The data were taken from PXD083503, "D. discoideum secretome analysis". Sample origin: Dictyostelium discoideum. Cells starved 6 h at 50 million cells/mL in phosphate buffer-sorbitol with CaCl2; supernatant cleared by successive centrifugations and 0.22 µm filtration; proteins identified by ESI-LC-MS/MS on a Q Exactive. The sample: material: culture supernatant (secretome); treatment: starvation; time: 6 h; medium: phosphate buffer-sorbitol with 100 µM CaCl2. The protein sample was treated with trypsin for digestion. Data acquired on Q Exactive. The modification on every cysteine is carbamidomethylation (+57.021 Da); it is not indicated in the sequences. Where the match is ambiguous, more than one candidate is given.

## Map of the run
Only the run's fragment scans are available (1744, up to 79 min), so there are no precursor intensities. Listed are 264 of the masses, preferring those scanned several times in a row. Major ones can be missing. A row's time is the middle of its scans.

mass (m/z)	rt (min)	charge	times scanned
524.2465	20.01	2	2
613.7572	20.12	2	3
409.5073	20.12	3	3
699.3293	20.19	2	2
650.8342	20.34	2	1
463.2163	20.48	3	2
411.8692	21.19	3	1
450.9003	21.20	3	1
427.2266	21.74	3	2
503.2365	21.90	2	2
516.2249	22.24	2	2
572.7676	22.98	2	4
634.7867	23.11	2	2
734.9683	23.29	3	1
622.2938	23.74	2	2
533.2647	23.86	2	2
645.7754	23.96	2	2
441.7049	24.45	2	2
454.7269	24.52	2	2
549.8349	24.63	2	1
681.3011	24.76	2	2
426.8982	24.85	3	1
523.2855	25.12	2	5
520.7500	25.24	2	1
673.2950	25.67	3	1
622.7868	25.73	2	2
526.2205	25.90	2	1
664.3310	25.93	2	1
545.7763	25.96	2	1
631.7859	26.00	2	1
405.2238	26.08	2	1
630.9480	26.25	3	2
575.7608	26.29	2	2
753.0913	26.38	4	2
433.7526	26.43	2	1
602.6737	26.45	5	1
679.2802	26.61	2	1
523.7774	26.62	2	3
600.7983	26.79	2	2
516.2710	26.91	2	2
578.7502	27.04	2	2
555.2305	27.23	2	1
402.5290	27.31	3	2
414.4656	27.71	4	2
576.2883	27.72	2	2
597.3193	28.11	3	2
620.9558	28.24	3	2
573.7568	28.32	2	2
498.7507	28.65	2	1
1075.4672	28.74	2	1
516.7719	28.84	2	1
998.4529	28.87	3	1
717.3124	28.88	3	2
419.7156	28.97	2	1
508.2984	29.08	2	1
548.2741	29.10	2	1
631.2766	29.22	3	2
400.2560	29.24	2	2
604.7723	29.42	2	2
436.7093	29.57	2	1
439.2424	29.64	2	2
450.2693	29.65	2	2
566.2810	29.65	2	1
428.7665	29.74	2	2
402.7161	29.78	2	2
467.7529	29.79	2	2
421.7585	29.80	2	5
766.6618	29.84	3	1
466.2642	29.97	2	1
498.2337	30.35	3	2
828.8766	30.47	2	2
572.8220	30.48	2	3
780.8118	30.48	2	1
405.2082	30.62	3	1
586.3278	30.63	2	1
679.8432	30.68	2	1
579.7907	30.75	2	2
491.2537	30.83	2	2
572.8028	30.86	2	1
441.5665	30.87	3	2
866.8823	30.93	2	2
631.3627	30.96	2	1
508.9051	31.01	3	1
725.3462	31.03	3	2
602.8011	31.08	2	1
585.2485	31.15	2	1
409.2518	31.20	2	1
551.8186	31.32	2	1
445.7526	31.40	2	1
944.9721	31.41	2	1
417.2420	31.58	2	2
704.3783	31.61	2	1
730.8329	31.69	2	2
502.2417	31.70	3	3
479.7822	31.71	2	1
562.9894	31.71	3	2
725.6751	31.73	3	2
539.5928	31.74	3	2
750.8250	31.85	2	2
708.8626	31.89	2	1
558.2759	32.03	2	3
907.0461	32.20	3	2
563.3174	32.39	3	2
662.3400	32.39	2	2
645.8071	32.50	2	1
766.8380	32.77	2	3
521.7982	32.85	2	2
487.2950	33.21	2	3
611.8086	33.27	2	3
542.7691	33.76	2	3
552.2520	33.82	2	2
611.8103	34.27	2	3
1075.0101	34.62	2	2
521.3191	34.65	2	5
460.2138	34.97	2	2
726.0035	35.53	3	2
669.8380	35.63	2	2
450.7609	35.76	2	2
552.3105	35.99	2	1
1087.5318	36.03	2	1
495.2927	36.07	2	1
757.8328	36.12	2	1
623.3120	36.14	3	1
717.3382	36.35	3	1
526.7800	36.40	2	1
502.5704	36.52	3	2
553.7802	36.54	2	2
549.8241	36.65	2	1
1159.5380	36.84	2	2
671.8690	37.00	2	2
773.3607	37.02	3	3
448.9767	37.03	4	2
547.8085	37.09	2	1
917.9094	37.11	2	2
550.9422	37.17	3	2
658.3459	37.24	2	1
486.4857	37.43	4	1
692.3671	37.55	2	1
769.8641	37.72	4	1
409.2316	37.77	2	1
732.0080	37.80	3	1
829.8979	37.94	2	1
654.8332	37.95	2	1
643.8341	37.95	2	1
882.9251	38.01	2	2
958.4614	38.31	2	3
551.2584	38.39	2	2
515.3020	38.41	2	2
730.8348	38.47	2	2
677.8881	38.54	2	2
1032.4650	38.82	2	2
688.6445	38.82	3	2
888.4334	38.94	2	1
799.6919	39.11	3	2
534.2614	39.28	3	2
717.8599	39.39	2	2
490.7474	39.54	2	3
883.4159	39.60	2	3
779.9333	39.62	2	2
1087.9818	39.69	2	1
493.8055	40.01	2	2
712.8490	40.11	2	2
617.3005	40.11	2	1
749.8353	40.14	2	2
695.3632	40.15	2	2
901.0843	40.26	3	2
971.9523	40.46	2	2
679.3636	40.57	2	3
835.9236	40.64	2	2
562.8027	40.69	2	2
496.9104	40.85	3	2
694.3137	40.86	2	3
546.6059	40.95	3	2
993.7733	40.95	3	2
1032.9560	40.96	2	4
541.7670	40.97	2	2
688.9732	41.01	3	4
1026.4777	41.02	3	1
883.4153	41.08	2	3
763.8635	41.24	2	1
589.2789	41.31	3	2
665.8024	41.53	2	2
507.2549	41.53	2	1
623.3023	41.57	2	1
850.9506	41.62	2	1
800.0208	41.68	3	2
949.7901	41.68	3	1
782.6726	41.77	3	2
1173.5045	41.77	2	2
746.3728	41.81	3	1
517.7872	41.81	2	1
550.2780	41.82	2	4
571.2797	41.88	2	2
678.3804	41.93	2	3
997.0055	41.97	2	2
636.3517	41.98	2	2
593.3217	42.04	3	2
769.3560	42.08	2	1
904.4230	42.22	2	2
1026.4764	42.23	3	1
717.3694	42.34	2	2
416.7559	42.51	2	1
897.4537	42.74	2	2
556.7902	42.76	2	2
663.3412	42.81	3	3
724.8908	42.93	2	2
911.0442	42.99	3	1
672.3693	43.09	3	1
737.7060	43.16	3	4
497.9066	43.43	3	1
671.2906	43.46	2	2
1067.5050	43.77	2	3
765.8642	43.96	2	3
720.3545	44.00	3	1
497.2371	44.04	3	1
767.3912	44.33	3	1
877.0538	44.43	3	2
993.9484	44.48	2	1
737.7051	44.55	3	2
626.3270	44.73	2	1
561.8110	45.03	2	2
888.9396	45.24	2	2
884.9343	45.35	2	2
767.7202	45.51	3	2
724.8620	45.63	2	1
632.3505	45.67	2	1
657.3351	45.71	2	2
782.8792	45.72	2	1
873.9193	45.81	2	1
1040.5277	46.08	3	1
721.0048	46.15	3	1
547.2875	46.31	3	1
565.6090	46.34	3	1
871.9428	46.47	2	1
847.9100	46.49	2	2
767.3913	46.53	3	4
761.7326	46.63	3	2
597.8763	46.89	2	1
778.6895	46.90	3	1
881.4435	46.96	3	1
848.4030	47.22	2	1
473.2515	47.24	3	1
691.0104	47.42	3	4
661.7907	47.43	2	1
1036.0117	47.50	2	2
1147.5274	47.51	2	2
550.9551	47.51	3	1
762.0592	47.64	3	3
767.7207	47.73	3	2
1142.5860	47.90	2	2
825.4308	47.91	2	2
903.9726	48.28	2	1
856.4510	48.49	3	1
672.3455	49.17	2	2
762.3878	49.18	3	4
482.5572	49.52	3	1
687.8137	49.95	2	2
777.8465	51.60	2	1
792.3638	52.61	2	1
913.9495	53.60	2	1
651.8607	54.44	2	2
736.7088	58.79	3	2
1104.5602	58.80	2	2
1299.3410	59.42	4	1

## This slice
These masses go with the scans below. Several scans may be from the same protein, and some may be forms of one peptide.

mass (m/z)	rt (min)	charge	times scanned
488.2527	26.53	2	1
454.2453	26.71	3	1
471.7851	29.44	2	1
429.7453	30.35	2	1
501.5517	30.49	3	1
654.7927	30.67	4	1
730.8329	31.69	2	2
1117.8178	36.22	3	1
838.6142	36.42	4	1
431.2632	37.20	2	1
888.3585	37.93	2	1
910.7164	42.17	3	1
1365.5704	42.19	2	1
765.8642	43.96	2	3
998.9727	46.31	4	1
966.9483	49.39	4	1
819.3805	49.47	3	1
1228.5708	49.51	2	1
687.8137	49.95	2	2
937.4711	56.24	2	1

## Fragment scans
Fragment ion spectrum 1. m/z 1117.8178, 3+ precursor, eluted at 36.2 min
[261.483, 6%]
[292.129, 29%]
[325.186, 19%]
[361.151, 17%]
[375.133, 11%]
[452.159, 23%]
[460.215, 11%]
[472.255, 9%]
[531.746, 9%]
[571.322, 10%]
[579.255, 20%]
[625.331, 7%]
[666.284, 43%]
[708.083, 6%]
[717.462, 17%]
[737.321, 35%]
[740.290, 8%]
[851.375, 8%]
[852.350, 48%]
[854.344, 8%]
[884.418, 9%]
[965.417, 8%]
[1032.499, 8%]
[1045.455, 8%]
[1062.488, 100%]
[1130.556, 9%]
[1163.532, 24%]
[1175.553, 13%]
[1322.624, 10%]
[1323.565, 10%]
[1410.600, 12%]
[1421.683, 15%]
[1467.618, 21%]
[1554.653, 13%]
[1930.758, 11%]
Peak annotations: {"y_10+": 1062.488, "y_8+": 852.350, "y_6+": 666.284, "y_7+": 737.321, "b_2+": 292.129, "y_11+": 1163.532, "b_3+": 452.159, "y_14+": 1467.618, "y_5+": 579.255, "int(PQV)": 325.186, "int(VCT)": 361.151, "b_12+": 1421.683, "y_15+": 1554.653, "b_10+": 1175.553, "y_13+": 1410.600, "y_18+": 1930.758, "int(CVN[+0.9840])": 375.133, "y_12+": 1323.565, "b_11+": 1322.624, "int(PQVFV)": 571.322, "y_10++": 531.746, "int(PQVF)": 472.255, "b_7+": 851.375, "y_10-NH3+": 1045.455}
Best candidate: YQCVN[+0.9840]GKPQVFVCTDSGSCTPIDASGCTNK
Est. probability: 90%
From: Uncharacterized protein (DDB_G0272074, Q86LA4)

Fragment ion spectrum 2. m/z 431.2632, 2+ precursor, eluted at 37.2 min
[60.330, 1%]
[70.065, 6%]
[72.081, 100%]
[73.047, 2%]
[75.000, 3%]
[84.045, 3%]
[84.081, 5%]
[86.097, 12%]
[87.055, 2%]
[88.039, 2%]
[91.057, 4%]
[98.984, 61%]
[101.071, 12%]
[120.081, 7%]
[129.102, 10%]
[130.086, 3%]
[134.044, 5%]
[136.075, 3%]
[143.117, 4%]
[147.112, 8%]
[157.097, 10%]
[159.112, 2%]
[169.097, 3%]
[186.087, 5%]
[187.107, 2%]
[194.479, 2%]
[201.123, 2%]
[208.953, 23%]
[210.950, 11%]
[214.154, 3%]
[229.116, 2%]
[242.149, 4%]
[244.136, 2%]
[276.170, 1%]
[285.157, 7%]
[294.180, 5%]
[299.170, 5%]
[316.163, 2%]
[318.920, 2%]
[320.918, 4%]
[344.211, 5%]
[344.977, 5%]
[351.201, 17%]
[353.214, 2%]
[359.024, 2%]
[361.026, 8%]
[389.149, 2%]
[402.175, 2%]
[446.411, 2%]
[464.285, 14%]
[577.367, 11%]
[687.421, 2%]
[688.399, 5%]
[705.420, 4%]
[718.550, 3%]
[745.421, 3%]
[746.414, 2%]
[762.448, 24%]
Peak annotations: {"Imm-V": 72.081, "y_7+": 762.448, "y_3+": 351.201, "y_4+": 464.285, "Imm-L/I": 86.097, "Imm-Q": 101.071, "y_5+": 577.367, "a_2+": 129.102, "b_2+": 157.097, "y_1+": 147.112, "Imm-F": 120.081, "b_3+": 285.157, "y_2+": 294.180, "Imm-K-NH3": 84.081, "y_6-NH3+": 688.399, "int(GQL)": 299.170, "int(GQ)": 186.087, "y_6+": 705.420, "int(QL)": 242.149, "y_7-NH3+": 745.421, "y_1-NH3+": 130.086, "int(QL-CO)": 214.154, "Imm-Q-NH3": 84.045, "y_6++": 353.214, "y_2-H2O+": 276.170}
Best candidate: VGQLLGFK
Est. probability: 99%
From: Cathepsin B (ctsB, Q54QD9)

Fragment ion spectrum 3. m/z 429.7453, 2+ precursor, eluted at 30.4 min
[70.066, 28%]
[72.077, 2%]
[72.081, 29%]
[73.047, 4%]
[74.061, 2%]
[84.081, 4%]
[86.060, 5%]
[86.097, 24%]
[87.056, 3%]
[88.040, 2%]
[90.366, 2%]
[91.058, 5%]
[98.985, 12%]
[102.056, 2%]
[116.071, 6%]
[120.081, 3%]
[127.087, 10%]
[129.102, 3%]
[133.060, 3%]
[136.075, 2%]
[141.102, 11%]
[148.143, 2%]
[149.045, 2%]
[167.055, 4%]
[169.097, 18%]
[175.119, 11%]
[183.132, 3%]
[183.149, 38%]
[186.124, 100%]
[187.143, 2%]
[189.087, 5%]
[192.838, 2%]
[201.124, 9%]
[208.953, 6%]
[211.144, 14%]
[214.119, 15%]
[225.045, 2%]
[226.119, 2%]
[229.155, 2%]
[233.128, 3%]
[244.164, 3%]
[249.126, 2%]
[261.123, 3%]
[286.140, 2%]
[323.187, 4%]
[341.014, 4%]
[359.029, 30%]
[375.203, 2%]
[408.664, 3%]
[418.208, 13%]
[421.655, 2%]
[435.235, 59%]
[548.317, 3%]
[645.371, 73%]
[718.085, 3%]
Peak annotations: {"a_2+": 186.124, "y_5+": 645.371, "y_3+": 435.235, "int(PI-CO)": 183.149, "Imm-V": 72.081, "Imm-P": 70.066, "Imm-L/I": 86.097, "b_2+": 214.119, "int(PI)": 211.144, "y_3-NH3+": 418.208, "y_1+": 175.119, "y_5++": 323.187, "int(PY)": 261.123, "y_4+": 548.317, "int(PY-CO)": 233.128, "a_1+": 87.056, "Imm-Y": 136.075}
Best candidate: NVPIPYR
Est. probability: 80%
Alternatives: anything else [20%]
From: Uncharacterized protein (DDB_G0272074, Q86LA4), if the peptide is right

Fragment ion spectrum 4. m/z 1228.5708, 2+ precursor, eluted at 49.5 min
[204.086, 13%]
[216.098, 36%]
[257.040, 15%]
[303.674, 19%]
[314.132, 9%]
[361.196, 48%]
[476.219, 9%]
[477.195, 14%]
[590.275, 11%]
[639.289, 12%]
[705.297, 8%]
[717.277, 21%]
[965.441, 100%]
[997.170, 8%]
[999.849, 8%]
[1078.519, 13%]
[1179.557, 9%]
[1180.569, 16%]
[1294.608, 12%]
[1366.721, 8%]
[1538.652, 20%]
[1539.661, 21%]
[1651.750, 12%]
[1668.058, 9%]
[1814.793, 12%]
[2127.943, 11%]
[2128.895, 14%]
Peak annotations: {"y_7+": 965.441, "y_2+": 361.196, "b_2+": 216.098, "y_12+ isotope": 1539.661, "y_12+": 1538.652, "int(PSEY)": 477.195, "y_8+": 1078.519, "y_13+": 1651.750, "y_4+": 639.289, "y_14+": 1814.793, "y_10+": 1294.608, "int(PSEYI)": 590.275, "y_17+": 2127.943, "y_9+": 1179.557, "y_3+": 476.219, "int(PSE)": 314.132}
Best candidate: SQLPSEYIDEDTLPTQYDWR
Est. probability: 99%
From: cathepsin X (DDB_G0280187, Q54VR1)

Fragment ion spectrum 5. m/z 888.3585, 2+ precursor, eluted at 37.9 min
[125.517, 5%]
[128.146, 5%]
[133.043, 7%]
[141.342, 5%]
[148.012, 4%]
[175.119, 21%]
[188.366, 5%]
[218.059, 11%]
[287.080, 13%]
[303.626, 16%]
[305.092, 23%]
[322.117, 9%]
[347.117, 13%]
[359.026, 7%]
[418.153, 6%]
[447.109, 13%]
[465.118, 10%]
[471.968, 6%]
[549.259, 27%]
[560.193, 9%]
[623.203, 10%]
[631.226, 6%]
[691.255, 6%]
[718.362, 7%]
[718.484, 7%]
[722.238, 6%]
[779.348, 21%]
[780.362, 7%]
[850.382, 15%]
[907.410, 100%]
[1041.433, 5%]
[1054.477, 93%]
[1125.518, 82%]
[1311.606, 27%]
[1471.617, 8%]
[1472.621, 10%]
Peak annotations: {"y_9+": 907.410, "y_10+": 1054.477, "y_11+": 1125.518, "y_5+": 549.259, "y_12+": 1311.606, "b_3+": 305.092, "y_7+": 779.348, "y_1+": 175.119, "y_8+": 850.382, "b_4-H2O+": 447.109, "int(CW)": 347.117, "b_3-H2O+": 287.080, "b_2+": 218.059, "y_13+ isotope": 1472.621, "b_4+": 465.118, "y_13+": 1471.617, "a_1+": 133.043, "int(CWA)": 418.153, "b_6+": 722.238}
Best candidate: CGSCWAFGATESATDR
Est. probability: 99%
From: Cathepsin B (ctsB, Q54QD9)

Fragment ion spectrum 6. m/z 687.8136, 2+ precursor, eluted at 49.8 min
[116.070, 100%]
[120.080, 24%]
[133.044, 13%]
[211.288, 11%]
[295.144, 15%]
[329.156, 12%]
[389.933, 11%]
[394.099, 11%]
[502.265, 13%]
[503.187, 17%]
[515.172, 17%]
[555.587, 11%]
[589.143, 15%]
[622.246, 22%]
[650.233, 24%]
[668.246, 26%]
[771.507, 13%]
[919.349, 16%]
Peak annotations: {"y_1+": 116.070, "b_5+": 503.187, "b_9+": 919.349, "Imm-C(cam)": 133.044}
Best candidate: GDCGISDDVVAGLP
Est. probability: 60%
Alternatives: anything else [40%]
From: Cathepsin B (ctsB, Q54QD9), if the peptide is right

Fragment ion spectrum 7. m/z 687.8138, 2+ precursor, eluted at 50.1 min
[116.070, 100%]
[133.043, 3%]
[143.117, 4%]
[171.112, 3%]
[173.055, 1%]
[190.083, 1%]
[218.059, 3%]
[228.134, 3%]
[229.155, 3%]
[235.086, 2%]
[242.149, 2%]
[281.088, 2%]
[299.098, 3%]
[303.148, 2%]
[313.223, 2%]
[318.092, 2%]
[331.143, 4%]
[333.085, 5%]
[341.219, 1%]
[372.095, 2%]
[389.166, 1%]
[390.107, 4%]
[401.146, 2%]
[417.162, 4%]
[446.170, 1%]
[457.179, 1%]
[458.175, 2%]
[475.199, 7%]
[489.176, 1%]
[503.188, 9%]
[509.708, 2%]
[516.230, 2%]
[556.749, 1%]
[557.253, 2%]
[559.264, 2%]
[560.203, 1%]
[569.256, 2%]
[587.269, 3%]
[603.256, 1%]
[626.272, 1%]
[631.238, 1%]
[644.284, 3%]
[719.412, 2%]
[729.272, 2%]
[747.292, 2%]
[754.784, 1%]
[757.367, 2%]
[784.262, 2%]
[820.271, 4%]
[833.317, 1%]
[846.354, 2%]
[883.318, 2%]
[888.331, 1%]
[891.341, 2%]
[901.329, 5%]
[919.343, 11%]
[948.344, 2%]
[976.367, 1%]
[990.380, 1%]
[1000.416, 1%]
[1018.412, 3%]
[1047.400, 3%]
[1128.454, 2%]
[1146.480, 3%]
Peak annotations: {"y_1+": 116.070, "b_9+": 919.343, "b_5+": 503.188, "a_5+": 475.199, "b_9-H2O+": 901.329, "b_3+": 333.085, "b_8+": 820.271, "b_4+": 390.107, "int(CGI)": 331.143, "int(GI-CO)": 143.117, "int(SDDV)": 417.162, "b_12+": 1146.480, "y_2+": 229.155, "Imm-C(cam)": 133.043, "int(VAG)": 228.134, "b_10+": 1018.412, "int(GI)": 171.112, "int(CG)": 218.059, "int(SDD)": 318.092, "b_12-H2O+": 1128.454, "int(AGL)": 242.149, "b_4-H2O+": 372.095, "b_2+": 173.055, "int(VAGL)": 341.219, "int(DCGI)": 446.170}
Best candidate: GDCGISDDVVAGLP
Est. probability: 99%
From: Cathepsin B (ctsB, Q54QD9)

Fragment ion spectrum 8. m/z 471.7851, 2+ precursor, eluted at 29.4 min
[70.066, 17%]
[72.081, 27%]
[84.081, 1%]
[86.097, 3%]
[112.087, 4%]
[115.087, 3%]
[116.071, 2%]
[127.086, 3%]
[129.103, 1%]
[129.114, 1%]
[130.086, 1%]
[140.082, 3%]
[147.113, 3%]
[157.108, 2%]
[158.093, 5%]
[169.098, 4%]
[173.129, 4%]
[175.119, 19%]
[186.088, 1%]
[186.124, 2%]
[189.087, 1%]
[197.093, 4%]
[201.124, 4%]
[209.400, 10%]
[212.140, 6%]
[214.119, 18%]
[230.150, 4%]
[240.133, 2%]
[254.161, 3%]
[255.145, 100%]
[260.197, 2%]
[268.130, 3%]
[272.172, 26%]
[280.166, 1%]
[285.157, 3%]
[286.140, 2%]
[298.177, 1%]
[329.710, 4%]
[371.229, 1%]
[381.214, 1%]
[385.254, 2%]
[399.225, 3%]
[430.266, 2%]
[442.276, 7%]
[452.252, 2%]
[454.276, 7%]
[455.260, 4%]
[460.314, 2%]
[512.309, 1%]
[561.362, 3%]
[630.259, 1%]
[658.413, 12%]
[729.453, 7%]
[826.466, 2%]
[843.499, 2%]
Peak annotations: {"Imm-V": 72.081, "b_2+": 214.119, "Imm-P": 70.066, "y_6+": 658.413, "y_7+": 729.453, "b_2-NH3+": 197.093, "y_6++": 329.710, "Imm-L/I": 86.097, "b_3+": 285.157, "y_5+": 561.362, "int(PTSI)": 399.225, "y_1+": 147.113, "b_3-NH3+": 268.130, "y_8+": 843.499, "y_4+": 460.314, "y_2+": 260.197, "a_2+": 186.124, "y_8-NH3+": 826.466, "int(PTS)": 286.140, "Imm-K-NH3": 84.081, "y_1-H2O+": 129.103, "y_1-NH3+": 130.086, "int(PTSII)": 512.309}
Best candidate: VNAPTSIIK
Est. probability: 99%
From: cathepsin X (DDB_G0280187, Q54VR1)

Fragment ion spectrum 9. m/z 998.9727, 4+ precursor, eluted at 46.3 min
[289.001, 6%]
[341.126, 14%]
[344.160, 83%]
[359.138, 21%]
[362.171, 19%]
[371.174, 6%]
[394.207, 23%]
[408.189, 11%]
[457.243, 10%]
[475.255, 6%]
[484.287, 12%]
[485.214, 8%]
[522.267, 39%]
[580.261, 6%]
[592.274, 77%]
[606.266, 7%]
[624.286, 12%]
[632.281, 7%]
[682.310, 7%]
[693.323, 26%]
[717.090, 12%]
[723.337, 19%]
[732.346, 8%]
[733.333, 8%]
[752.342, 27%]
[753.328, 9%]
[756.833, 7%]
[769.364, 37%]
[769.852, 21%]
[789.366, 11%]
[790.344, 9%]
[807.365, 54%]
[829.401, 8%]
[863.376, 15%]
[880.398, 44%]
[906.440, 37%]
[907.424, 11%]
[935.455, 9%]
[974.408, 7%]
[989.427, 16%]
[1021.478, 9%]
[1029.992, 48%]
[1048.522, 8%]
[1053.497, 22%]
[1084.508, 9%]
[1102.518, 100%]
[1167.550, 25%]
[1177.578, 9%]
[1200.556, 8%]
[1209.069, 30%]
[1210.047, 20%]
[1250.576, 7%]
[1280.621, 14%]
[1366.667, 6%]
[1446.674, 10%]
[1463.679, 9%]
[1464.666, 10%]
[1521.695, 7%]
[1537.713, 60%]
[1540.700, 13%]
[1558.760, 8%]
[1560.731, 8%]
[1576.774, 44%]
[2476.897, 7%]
Peak annotations: {"b_10+": 1102.518, "int(PYT-H2O)": 344.160, "y_5+": 592.274, "y_13+": 1537.713, "y_7+": 807.365, "y_18++": 1029.992, "b_14+": 1576.774, "int(PPAQQ)": 522.267, "y_13++": 769.364, "y_8+": 906.440, "y_21++": 1209.069, "y_6+": 693.323, "y_10+": 1167.550, "int(PPAQ)": 394.207, "y_9+": 1053.497, "int(PTC)": 359.138, "int(PYT)": 362.171, "b_13-H2O++": 723.337, "b_9+": 989.427, "int(PTC-H2O)": 341.126, "y_11+": 1280.621, "b_5+": 484.287, "y_3+": 408.189, "y_7-H2O+": 789.366, "b_13-NH3+": 1446.674, "y_7-NH3+": 790.344, "y_18-NH3++": 1021.478, "b_13+": 1463.679, "b_10-H2O+": 1084.508, "b_13++": 732.346, "b_8+": 829.401, "y_21-NH3++": 1200.556, "int(PCLN)": 485.214, "b_14-H2O+": 1558.760, "int(PCLNF)": 632.281, "int(CLP)": 371.174, "int(LPYT)": 475.255}
Best candidate: KQGAVSEECLPYTIPTCPPAQQPCLNFVNTPSCTK
Est. probability: 90%
From: Cathepsin B (ctsB, Q54QD9)

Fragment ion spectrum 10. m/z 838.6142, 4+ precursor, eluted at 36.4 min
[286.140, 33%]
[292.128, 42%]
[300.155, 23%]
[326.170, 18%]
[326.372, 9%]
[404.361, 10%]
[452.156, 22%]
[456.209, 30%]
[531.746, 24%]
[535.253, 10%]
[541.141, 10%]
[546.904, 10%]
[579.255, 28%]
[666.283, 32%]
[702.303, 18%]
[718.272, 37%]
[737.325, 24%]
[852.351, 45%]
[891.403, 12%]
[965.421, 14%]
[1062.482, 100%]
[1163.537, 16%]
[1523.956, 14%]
The same neutral mass as scan 1, in a different charge state and at about the same time. The peaks in common include that scan's b_3+, y_5+, y_6+, y_7+, y_8+, y_10+, y_10++ and y_11+.
Peak annotations: {"y_10+": 1062.482, "y_8+": 852.351, "b_2+": 292.128, "y_6+": 666.283, "y_5+": 579.255, "y_7+": 737.325, "y_10++": 531.746, "int(IDA)": 300.155, "b_3+": 452.156, "int(PID)": 326.170, "y_11+": 1163.537, "y_9+": 965.421}
Best candidate: YQCVN[+0.9840]GKPQVFVCTDSGSCTPIDASGCTNK
Est. probability: 80%
Alternatives: anything else [20%]
From: Uncharacterized protein (DDB_G0272074, Q86LA4), if the peptide is right

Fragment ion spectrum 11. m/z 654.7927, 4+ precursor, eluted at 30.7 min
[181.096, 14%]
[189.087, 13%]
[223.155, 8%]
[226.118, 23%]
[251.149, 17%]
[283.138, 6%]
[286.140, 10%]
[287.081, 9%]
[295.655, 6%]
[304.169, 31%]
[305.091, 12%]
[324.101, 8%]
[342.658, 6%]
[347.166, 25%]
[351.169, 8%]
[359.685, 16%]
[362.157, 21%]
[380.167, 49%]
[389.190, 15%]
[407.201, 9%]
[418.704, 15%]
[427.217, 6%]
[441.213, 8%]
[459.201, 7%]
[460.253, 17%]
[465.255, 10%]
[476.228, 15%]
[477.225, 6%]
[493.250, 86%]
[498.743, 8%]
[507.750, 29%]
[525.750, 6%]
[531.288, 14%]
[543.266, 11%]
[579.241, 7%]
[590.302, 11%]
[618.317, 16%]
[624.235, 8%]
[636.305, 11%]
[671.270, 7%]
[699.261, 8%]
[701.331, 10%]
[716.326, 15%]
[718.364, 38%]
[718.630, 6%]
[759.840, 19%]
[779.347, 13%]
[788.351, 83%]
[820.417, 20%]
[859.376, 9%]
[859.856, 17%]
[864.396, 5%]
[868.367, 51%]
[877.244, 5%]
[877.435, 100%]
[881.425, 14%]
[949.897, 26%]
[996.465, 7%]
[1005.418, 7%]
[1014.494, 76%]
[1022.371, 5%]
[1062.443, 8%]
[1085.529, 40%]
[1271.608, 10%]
Peak annotations: {"y_9+": 877.435, "b_4+": 493.250, "y_15++": 788.351, "y_10+": 1014.494, "y_16++": 868.367, "b_3+": 380.167, "y_11+": 1085.529, "b_6+": 718.364, "y_10++": 507.750, "y_17++": 949.897, "y_3+": 347.166, "int(PQ)": 226.118, "b_3-H2O+": 362.157, "y_8+": 820.417, "y_14++": 759.840, "int(HL)": 251.149, "y_16-NH3++": 859.856, "y_4+": 460.253, "y_6+": 618.317, "b_6++": 359.685, "b_4-NH3+": 476.228, "y_13++": 716.326, "y_5+": 531.288, "b_7+": 881.425, "int(TS)": 189.087, "y_15-H2O++": 779.347, "int(CGS)": 305.091, "y_12++": 636.305, "b_5+": 590.302, "y_11++": 543.266, "y_12+": 1271.608, "a_4+": 465.255, "int(LGD)": 286.140, "b_6-NH3+": 701.331, "int(CGS-H2O)": 287.081, "b_7++": 441.213, "y_19++": 1062.443, "int(HL-CO)": 223.155, "b_6-NH3++": 351.169, "y_10-H2O++": 498.743, "int(YC)": 324.101, "y_16+++": 579.241, "y_18-NH3++": 1005.418, "b_5++": 295.655, "b_7-NH3+": 864.396}
Best candidate: NQHLPQYCGSCWAHGTTSALGDR
Est. probability: 99%
From: cathepsin X (DDB_G0280187, Q54VR1)

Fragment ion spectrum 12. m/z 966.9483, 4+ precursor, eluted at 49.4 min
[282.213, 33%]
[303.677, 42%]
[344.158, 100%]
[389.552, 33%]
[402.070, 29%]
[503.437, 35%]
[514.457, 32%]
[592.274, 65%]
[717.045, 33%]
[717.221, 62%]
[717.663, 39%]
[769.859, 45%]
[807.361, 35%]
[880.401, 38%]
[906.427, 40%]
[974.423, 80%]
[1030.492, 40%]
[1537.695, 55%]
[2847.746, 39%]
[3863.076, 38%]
Relative to scan 9, the neutral mass is about 128.10 Da lighter. Recurring here: scan 9's y_5+, y_7+, y_8+ and y_13+. Shifted by that mass: that scan's b_10+ to 974.423 (b_9+ here).
Peak annotations: {"b_9+": 974.423, "y_5+": 592.274, "y_13+": 1537.695, "y_8+": 906.427, "y_7+": 807.361}
Best candidate: QGAVSEECLPYTIPTCPPAQQPCLNFVNTPSCTK
Est. probability: 60%
Alternatives: anything else [40%]
From: Cathepsin B (ctsB, Q54QD9), if the peptide is right

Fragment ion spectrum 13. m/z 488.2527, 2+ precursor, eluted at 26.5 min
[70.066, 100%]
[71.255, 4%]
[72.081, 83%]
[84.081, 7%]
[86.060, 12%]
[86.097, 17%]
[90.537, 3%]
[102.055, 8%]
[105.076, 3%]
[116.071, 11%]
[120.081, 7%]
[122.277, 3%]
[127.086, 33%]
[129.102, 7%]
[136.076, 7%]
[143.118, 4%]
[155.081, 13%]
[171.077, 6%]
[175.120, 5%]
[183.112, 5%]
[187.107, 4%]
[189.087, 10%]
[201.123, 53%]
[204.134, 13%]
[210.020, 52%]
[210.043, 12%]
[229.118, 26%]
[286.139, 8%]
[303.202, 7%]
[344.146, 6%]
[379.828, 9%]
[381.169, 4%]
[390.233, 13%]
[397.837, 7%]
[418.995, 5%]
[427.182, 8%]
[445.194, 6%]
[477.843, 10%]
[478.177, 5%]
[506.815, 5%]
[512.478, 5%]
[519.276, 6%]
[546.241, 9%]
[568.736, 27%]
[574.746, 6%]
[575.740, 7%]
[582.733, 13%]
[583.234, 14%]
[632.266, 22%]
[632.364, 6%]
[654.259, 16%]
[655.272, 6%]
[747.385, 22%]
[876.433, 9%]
Peak annotations: none made
Best candidate: no peptide assigned

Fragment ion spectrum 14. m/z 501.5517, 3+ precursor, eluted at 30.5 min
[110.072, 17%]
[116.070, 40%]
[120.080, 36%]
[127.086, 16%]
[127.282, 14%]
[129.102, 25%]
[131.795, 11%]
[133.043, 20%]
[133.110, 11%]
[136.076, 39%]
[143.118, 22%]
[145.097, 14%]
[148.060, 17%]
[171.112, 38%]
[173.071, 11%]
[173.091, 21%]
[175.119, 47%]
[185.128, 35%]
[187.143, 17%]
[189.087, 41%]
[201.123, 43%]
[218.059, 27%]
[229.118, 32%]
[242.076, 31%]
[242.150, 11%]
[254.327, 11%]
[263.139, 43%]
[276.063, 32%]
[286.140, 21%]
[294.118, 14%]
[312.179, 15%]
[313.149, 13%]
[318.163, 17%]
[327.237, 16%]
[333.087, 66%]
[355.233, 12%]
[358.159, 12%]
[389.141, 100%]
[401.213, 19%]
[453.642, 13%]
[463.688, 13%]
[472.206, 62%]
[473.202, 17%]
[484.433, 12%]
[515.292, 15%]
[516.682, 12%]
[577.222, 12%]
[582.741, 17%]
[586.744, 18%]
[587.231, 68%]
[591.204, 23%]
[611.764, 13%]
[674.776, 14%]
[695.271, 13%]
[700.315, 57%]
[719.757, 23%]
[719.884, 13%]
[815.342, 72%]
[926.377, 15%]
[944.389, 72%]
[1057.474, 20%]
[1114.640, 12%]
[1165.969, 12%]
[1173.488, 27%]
Peak annotations: {"y_7+": 944.389, "y_6+": 815.342, "y_4+": 587.231, "int(GCD)": 333.087, "y_3+": 472.206, "y_5+": 700.315, "y_1+": 175.119, "b_2+": 171.112, "a_2+": 143.118, "Imm-C(cam)": 133.043, "y_8+": 1057.474, "y_9++": 586.744, "Imm-H": 110.072, "y_2+": 312.179, "y_7-H2O+": 926.377, "y_4++": 294.118, "y_11++": 695.271, "y_7-H2O++": 463.688, "int(DLE)": 358.159}
Best candidate: IGCDLEDIDCHR
Est. probability: 99%
From: Crystal protein (cryS, P21837)

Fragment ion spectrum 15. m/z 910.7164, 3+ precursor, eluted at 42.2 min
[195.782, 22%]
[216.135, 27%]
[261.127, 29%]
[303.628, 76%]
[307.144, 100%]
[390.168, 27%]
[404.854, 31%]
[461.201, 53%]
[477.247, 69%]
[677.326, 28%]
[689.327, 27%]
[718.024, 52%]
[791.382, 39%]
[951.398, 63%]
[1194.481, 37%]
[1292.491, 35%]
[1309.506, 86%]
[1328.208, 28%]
Peak annotations: {"y_2+": 307.144, "y_11+": 1309.506, "y_4+": 477.247, "y_8+": 951.398, "int(APYE)": 461.201, "y_10+": 1194.481, "y_11-NH3+": 1292.491, "y_6+": 677.326}
Best candidate: GITDETCAPYEAIDNECNAEGICK
Est. probability: 90%
From: cathepsin X (DDB_G0280187, Q54VR1)

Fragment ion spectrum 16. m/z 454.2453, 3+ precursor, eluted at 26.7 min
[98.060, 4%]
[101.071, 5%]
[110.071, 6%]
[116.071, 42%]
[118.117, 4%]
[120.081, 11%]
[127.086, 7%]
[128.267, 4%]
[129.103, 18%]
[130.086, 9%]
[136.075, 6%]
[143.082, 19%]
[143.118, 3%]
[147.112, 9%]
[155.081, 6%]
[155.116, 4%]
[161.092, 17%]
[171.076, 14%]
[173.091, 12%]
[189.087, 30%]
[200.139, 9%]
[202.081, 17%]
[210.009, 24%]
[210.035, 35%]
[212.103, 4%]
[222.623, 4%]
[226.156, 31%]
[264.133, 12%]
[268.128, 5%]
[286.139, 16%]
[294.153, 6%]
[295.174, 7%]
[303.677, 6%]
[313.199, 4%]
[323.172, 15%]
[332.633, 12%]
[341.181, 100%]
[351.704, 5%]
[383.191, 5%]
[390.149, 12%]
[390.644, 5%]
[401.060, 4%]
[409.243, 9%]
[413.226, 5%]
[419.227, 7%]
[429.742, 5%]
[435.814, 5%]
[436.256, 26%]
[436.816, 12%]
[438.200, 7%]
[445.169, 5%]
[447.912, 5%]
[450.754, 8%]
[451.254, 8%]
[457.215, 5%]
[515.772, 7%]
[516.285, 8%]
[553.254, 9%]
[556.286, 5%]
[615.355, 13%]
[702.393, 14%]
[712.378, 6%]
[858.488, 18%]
Peak annotations: {"b_2+": 189.087, "y_1-H2O+": 129.103, "y_8+": 858.488, "a_2+": 161.092, "y_6+": 702.393, "b_2-H2O+": 171.076, "y_1+": 147.112, "y_3+": 409.243, "y_1-NH3+": 130.086, "Imm-H": 110.071, "Imm-Y": 136.075, "y_8++": 429.742, "y_6++": 351.704}
Best candidate: STSNLGVGHVYVK
Est. probability: 90%
From: SCP domain-containing protein (DDB_G0292288, Q54DG5)

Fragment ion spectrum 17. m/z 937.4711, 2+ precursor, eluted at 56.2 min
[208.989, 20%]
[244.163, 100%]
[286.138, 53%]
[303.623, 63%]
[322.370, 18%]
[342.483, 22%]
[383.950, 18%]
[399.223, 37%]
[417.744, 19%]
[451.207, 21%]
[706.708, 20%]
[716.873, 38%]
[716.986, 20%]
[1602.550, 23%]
Peak annotations: {"y_2+": 244.163, "b_3+": 286.138, "b_4+": 399.223}
Best candidate: GIDLLSIESACDWAVPK
Est. probability: 60%
Alternatives: anything else [40%]
From: cathepsin X (DDB_G0280187, Q54VR1), if the peptide is right

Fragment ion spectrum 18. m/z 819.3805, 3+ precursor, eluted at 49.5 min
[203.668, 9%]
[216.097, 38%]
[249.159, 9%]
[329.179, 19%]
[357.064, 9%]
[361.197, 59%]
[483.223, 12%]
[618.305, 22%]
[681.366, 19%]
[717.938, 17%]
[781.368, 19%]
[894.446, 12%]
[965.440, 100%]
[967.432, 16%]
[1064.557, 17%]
The same neutral mass as scan 4, at another charge and at about the same time. Recurring here: that scan's b_2+, y_2+ and y_7+.
Peak annotations: {"y_7+": 965.440, "y_2+": 361.197, "b_2+": 216.097, "b_3+": 329.179, "y_7++": 483.223}
Best candidate: SQLPSEYIDEDTLPTQYDWR
Est. probability: 60%
Alternatives: anything else [40%]
From: cathepsin X (DDB_G0280187, Q54VR1), if the peptide is right

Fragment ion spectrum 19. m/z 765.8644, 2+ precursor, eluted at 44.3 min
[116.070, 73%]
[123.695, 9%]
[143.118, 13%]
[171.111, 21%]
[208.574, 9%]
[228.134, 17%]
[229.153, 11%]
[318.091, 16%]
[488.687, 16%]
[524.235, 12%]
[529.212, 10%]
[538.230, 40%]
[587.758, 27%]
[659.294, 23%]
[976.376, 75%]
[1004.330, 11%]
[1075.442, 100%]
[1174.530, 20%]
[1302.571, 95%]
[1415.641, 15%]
Relative to scan 7, the neutral mass is about 156.10 Da heavier. The peaks in common include scan 7's y_1+ and y_2+. Moved by the same mass: that scan's b_5+ to 659.294 (b_6+ here), b_8+ to 976.376 (b_9+ here), b_9+ to 1075.442 (b_10+ here), b_10+ to 1174.530 (b_11+ here), b_12+ to 1302.571 (b_13+ here).
Peak annotations: {"b_10+": 1075.442, "b_13+": 1302.571, "b_9+": 976.376, "y_1+": 116.070, "b_10++": 538.230, "b_11++": 587.758, "b_6+": 659.294, "int(GI)": 171.111, "b_11+": 1174.530, "int(VAG)": 228.134, "b_9++": 488.687, "int(SDD)": 318.091, "b_14+": 1415.641, "int(GI-CO)": 143.118, "y_2+": 229.153, "b_10-H2O++": 529.212}
Best candidate: RGDCGISDDVVAGLP
Est. probability: 90%
From: Cathepsin B (ctsB, Q54QD9)

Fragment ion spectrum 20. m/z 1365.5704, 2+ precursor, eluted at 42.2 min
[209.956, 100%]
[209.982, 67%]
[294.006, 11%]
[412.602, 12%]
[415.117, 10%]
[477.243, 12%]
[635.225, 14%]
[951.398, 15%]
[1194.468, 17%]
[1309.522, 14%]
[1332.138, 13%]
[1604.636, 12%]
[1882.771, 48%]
The same neutral mass as scan 15, in a different charge state and at about the same time. Shared peaks include that scan's y_4+, y_8+, y_10+ and y_11+.
Peak annotations: {"y_16+": 1882.771, "y_10+": 1194.468, "y_8+": 951.398, "y_11+": 1309.522, "y_4+": 477.243, "y_14-H2O+": 1604.636}
Best candidate: GITDETCAPYEAIDNECNAEGICK
Est. probability: 60%
Alternatives: anything else [40%]
From: cathepsin X (DDB_G0280187, Q54VR1), if the peptide is right

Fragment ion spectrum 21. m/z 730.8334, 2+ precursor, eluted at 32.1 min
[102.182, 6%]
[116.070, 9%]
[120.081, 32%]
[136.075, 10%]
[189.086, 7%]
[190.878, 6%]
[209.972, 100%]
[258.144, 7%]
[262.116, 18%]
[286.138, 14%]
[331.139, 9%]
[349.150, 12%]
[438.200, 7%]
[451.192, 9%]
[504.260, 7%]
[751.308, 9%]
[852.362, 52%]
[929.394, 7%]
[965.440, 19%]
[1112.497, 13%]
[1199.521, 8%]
Peak annotations: {"y_8+": 852.362, "Imm-F": 120.081, "y_9+": 965.440, "b_2+": 262.116, "y_10+": 1112.497, "b_3+": 349.150, "y_7+": 751.308, "b_3-H2O+": 331.139, "b_11+": 1199.521, "y_5+": 504.260}
Best candidate: FNSFITCSNAGSR
Est. probability: 99%
From: SCP domain-containing protein (DDB_G0292288, Q54DG5)

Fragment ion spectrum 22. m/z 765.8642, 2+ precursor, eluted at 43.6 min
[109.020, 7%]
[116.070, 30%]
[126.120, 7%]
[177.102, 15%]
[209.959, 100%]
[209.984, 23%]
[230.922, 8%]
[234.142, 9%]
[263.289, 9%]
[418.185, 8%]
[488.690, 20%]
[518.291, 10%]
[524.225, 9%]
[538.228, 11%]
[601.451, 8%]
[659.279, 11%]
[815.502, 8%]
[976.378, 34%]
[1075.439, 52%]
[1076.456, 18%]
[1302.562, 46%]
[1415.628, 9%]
The same precursor as scan 19. Recurring here: that scan's b_9+, b_9++, b_10+, b_10++, b_13+ and y_1+.
Peak annotations: {"b_10+": 1075.439, "b_13+": 1302.562, "b_9+": 976.378, "y_1+": 116.070, "b_9++": 488.690, "b_10++": 538.228}
Best candidate: RGDCGISDDVVAGLP
Est. probability: 90%
From: Cathepsin B (ctsB, Q54QD9)

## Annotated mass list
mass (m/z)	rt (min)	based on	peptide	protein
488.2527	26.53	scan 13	unknown	-
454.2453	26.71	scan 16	STSNLGVGHVYVK	SCP domain-containing protein (Q54DG5)
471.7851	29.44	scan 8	VNAPTSIIK	cathepsin X (Q54VR1)
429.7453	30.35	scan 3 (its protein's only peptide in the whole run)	NVPIPYR (uncertain)	Uncharacterized protein (Q86LA4), if the peptide is right (rests on one peptide)
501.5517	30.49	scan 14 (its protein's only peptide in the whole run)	IGCDLEDIDCHR	cryS (rests on one peptide)
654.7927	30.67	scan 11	NQHLPQYCGSCWAHGTTSALGDR	cathepsin X (Q54VR1)
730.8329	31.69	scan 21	FNSFITCSNAGSR	SCP domain-containing protein (Q54DG5)
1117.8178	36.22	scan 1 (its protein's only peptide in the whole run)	YQCVN[+0.9840]GKPQVFVCTDSGSCTPIDASGCTNK	Uncharacterized protein (Q86LA4) (rests on one peptide)
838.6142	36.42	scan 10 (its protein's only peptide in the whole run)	YQCVN[+0.9840]GKPQVFVCTDSGSCTPIDASGCTNK (uncertain)	Uncharacterized protein (Q86LA4), if the peptide is right (rests on one peptide)
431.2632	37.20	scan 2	VGQLLGFK	ctsB
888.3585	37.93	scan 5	CGSCWAFGATESATDR	ctsB
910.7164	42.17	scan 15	GITDETCAPYEAIDNECNAEGICK	cathepsin X (Q54VR1)
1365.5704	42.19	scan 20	GITDETCAPYEAIDNECNAEGICK (uncertain)	cathepsin X (Q54VR1), if the peptide is right
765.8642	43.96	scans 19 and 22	RGDCGISDDVVAGLP	ctsB
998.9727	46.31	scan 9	KQGAVSEECLPYTIPTCPPAQQPCLNFVNTPSCTK	ctsB
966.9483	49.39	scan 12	QGAVSEECLPYTIPTCPPAQQPCLNFVNTPSCTK (uncertain)	ctsB, if the peptide is right
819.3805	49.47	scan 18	SQLPSEYIDEDTLPTQYDWR (uncertain)	cathepsin X (Q54VR1), if the peptide is right
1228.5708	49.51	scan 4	SQLPSEYIDEDTLPTQYDWR	cathepsin X (Q54VR1)
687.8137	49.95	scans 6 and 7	GDCGISDDVVAGLP	ctsB
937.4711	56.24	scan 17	GIDLLSIESACDWAVPK (uncertain)	cathepsin X (Q54VR1), if the peptide is right

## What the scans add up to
- Scans 2, 5, 7, 9, 19 and 22: 5 peptides of Cathepsin B (ctsB, Q54QD9). These scans cover residues 52-59, 104-119, 159-193 and 297-311 of its 311 residues. Scans 6 and 12 may belong here too.
- Scans 4, 8, 11 and 15: 4 peptides of cathepsin X (DDB_G0280187, Q54VR1). These scans cover residues 28-56, 69-91 and 136-159 of its 291 residues. Scans 17, 18 and 20 may belong here too.
- Scans 16 and 21: 2 peptides of SCP domain-containing protein (DDB_G0292288, Q54DG5). These scans cover residues 116-128 and 173-185 of its 335 residues.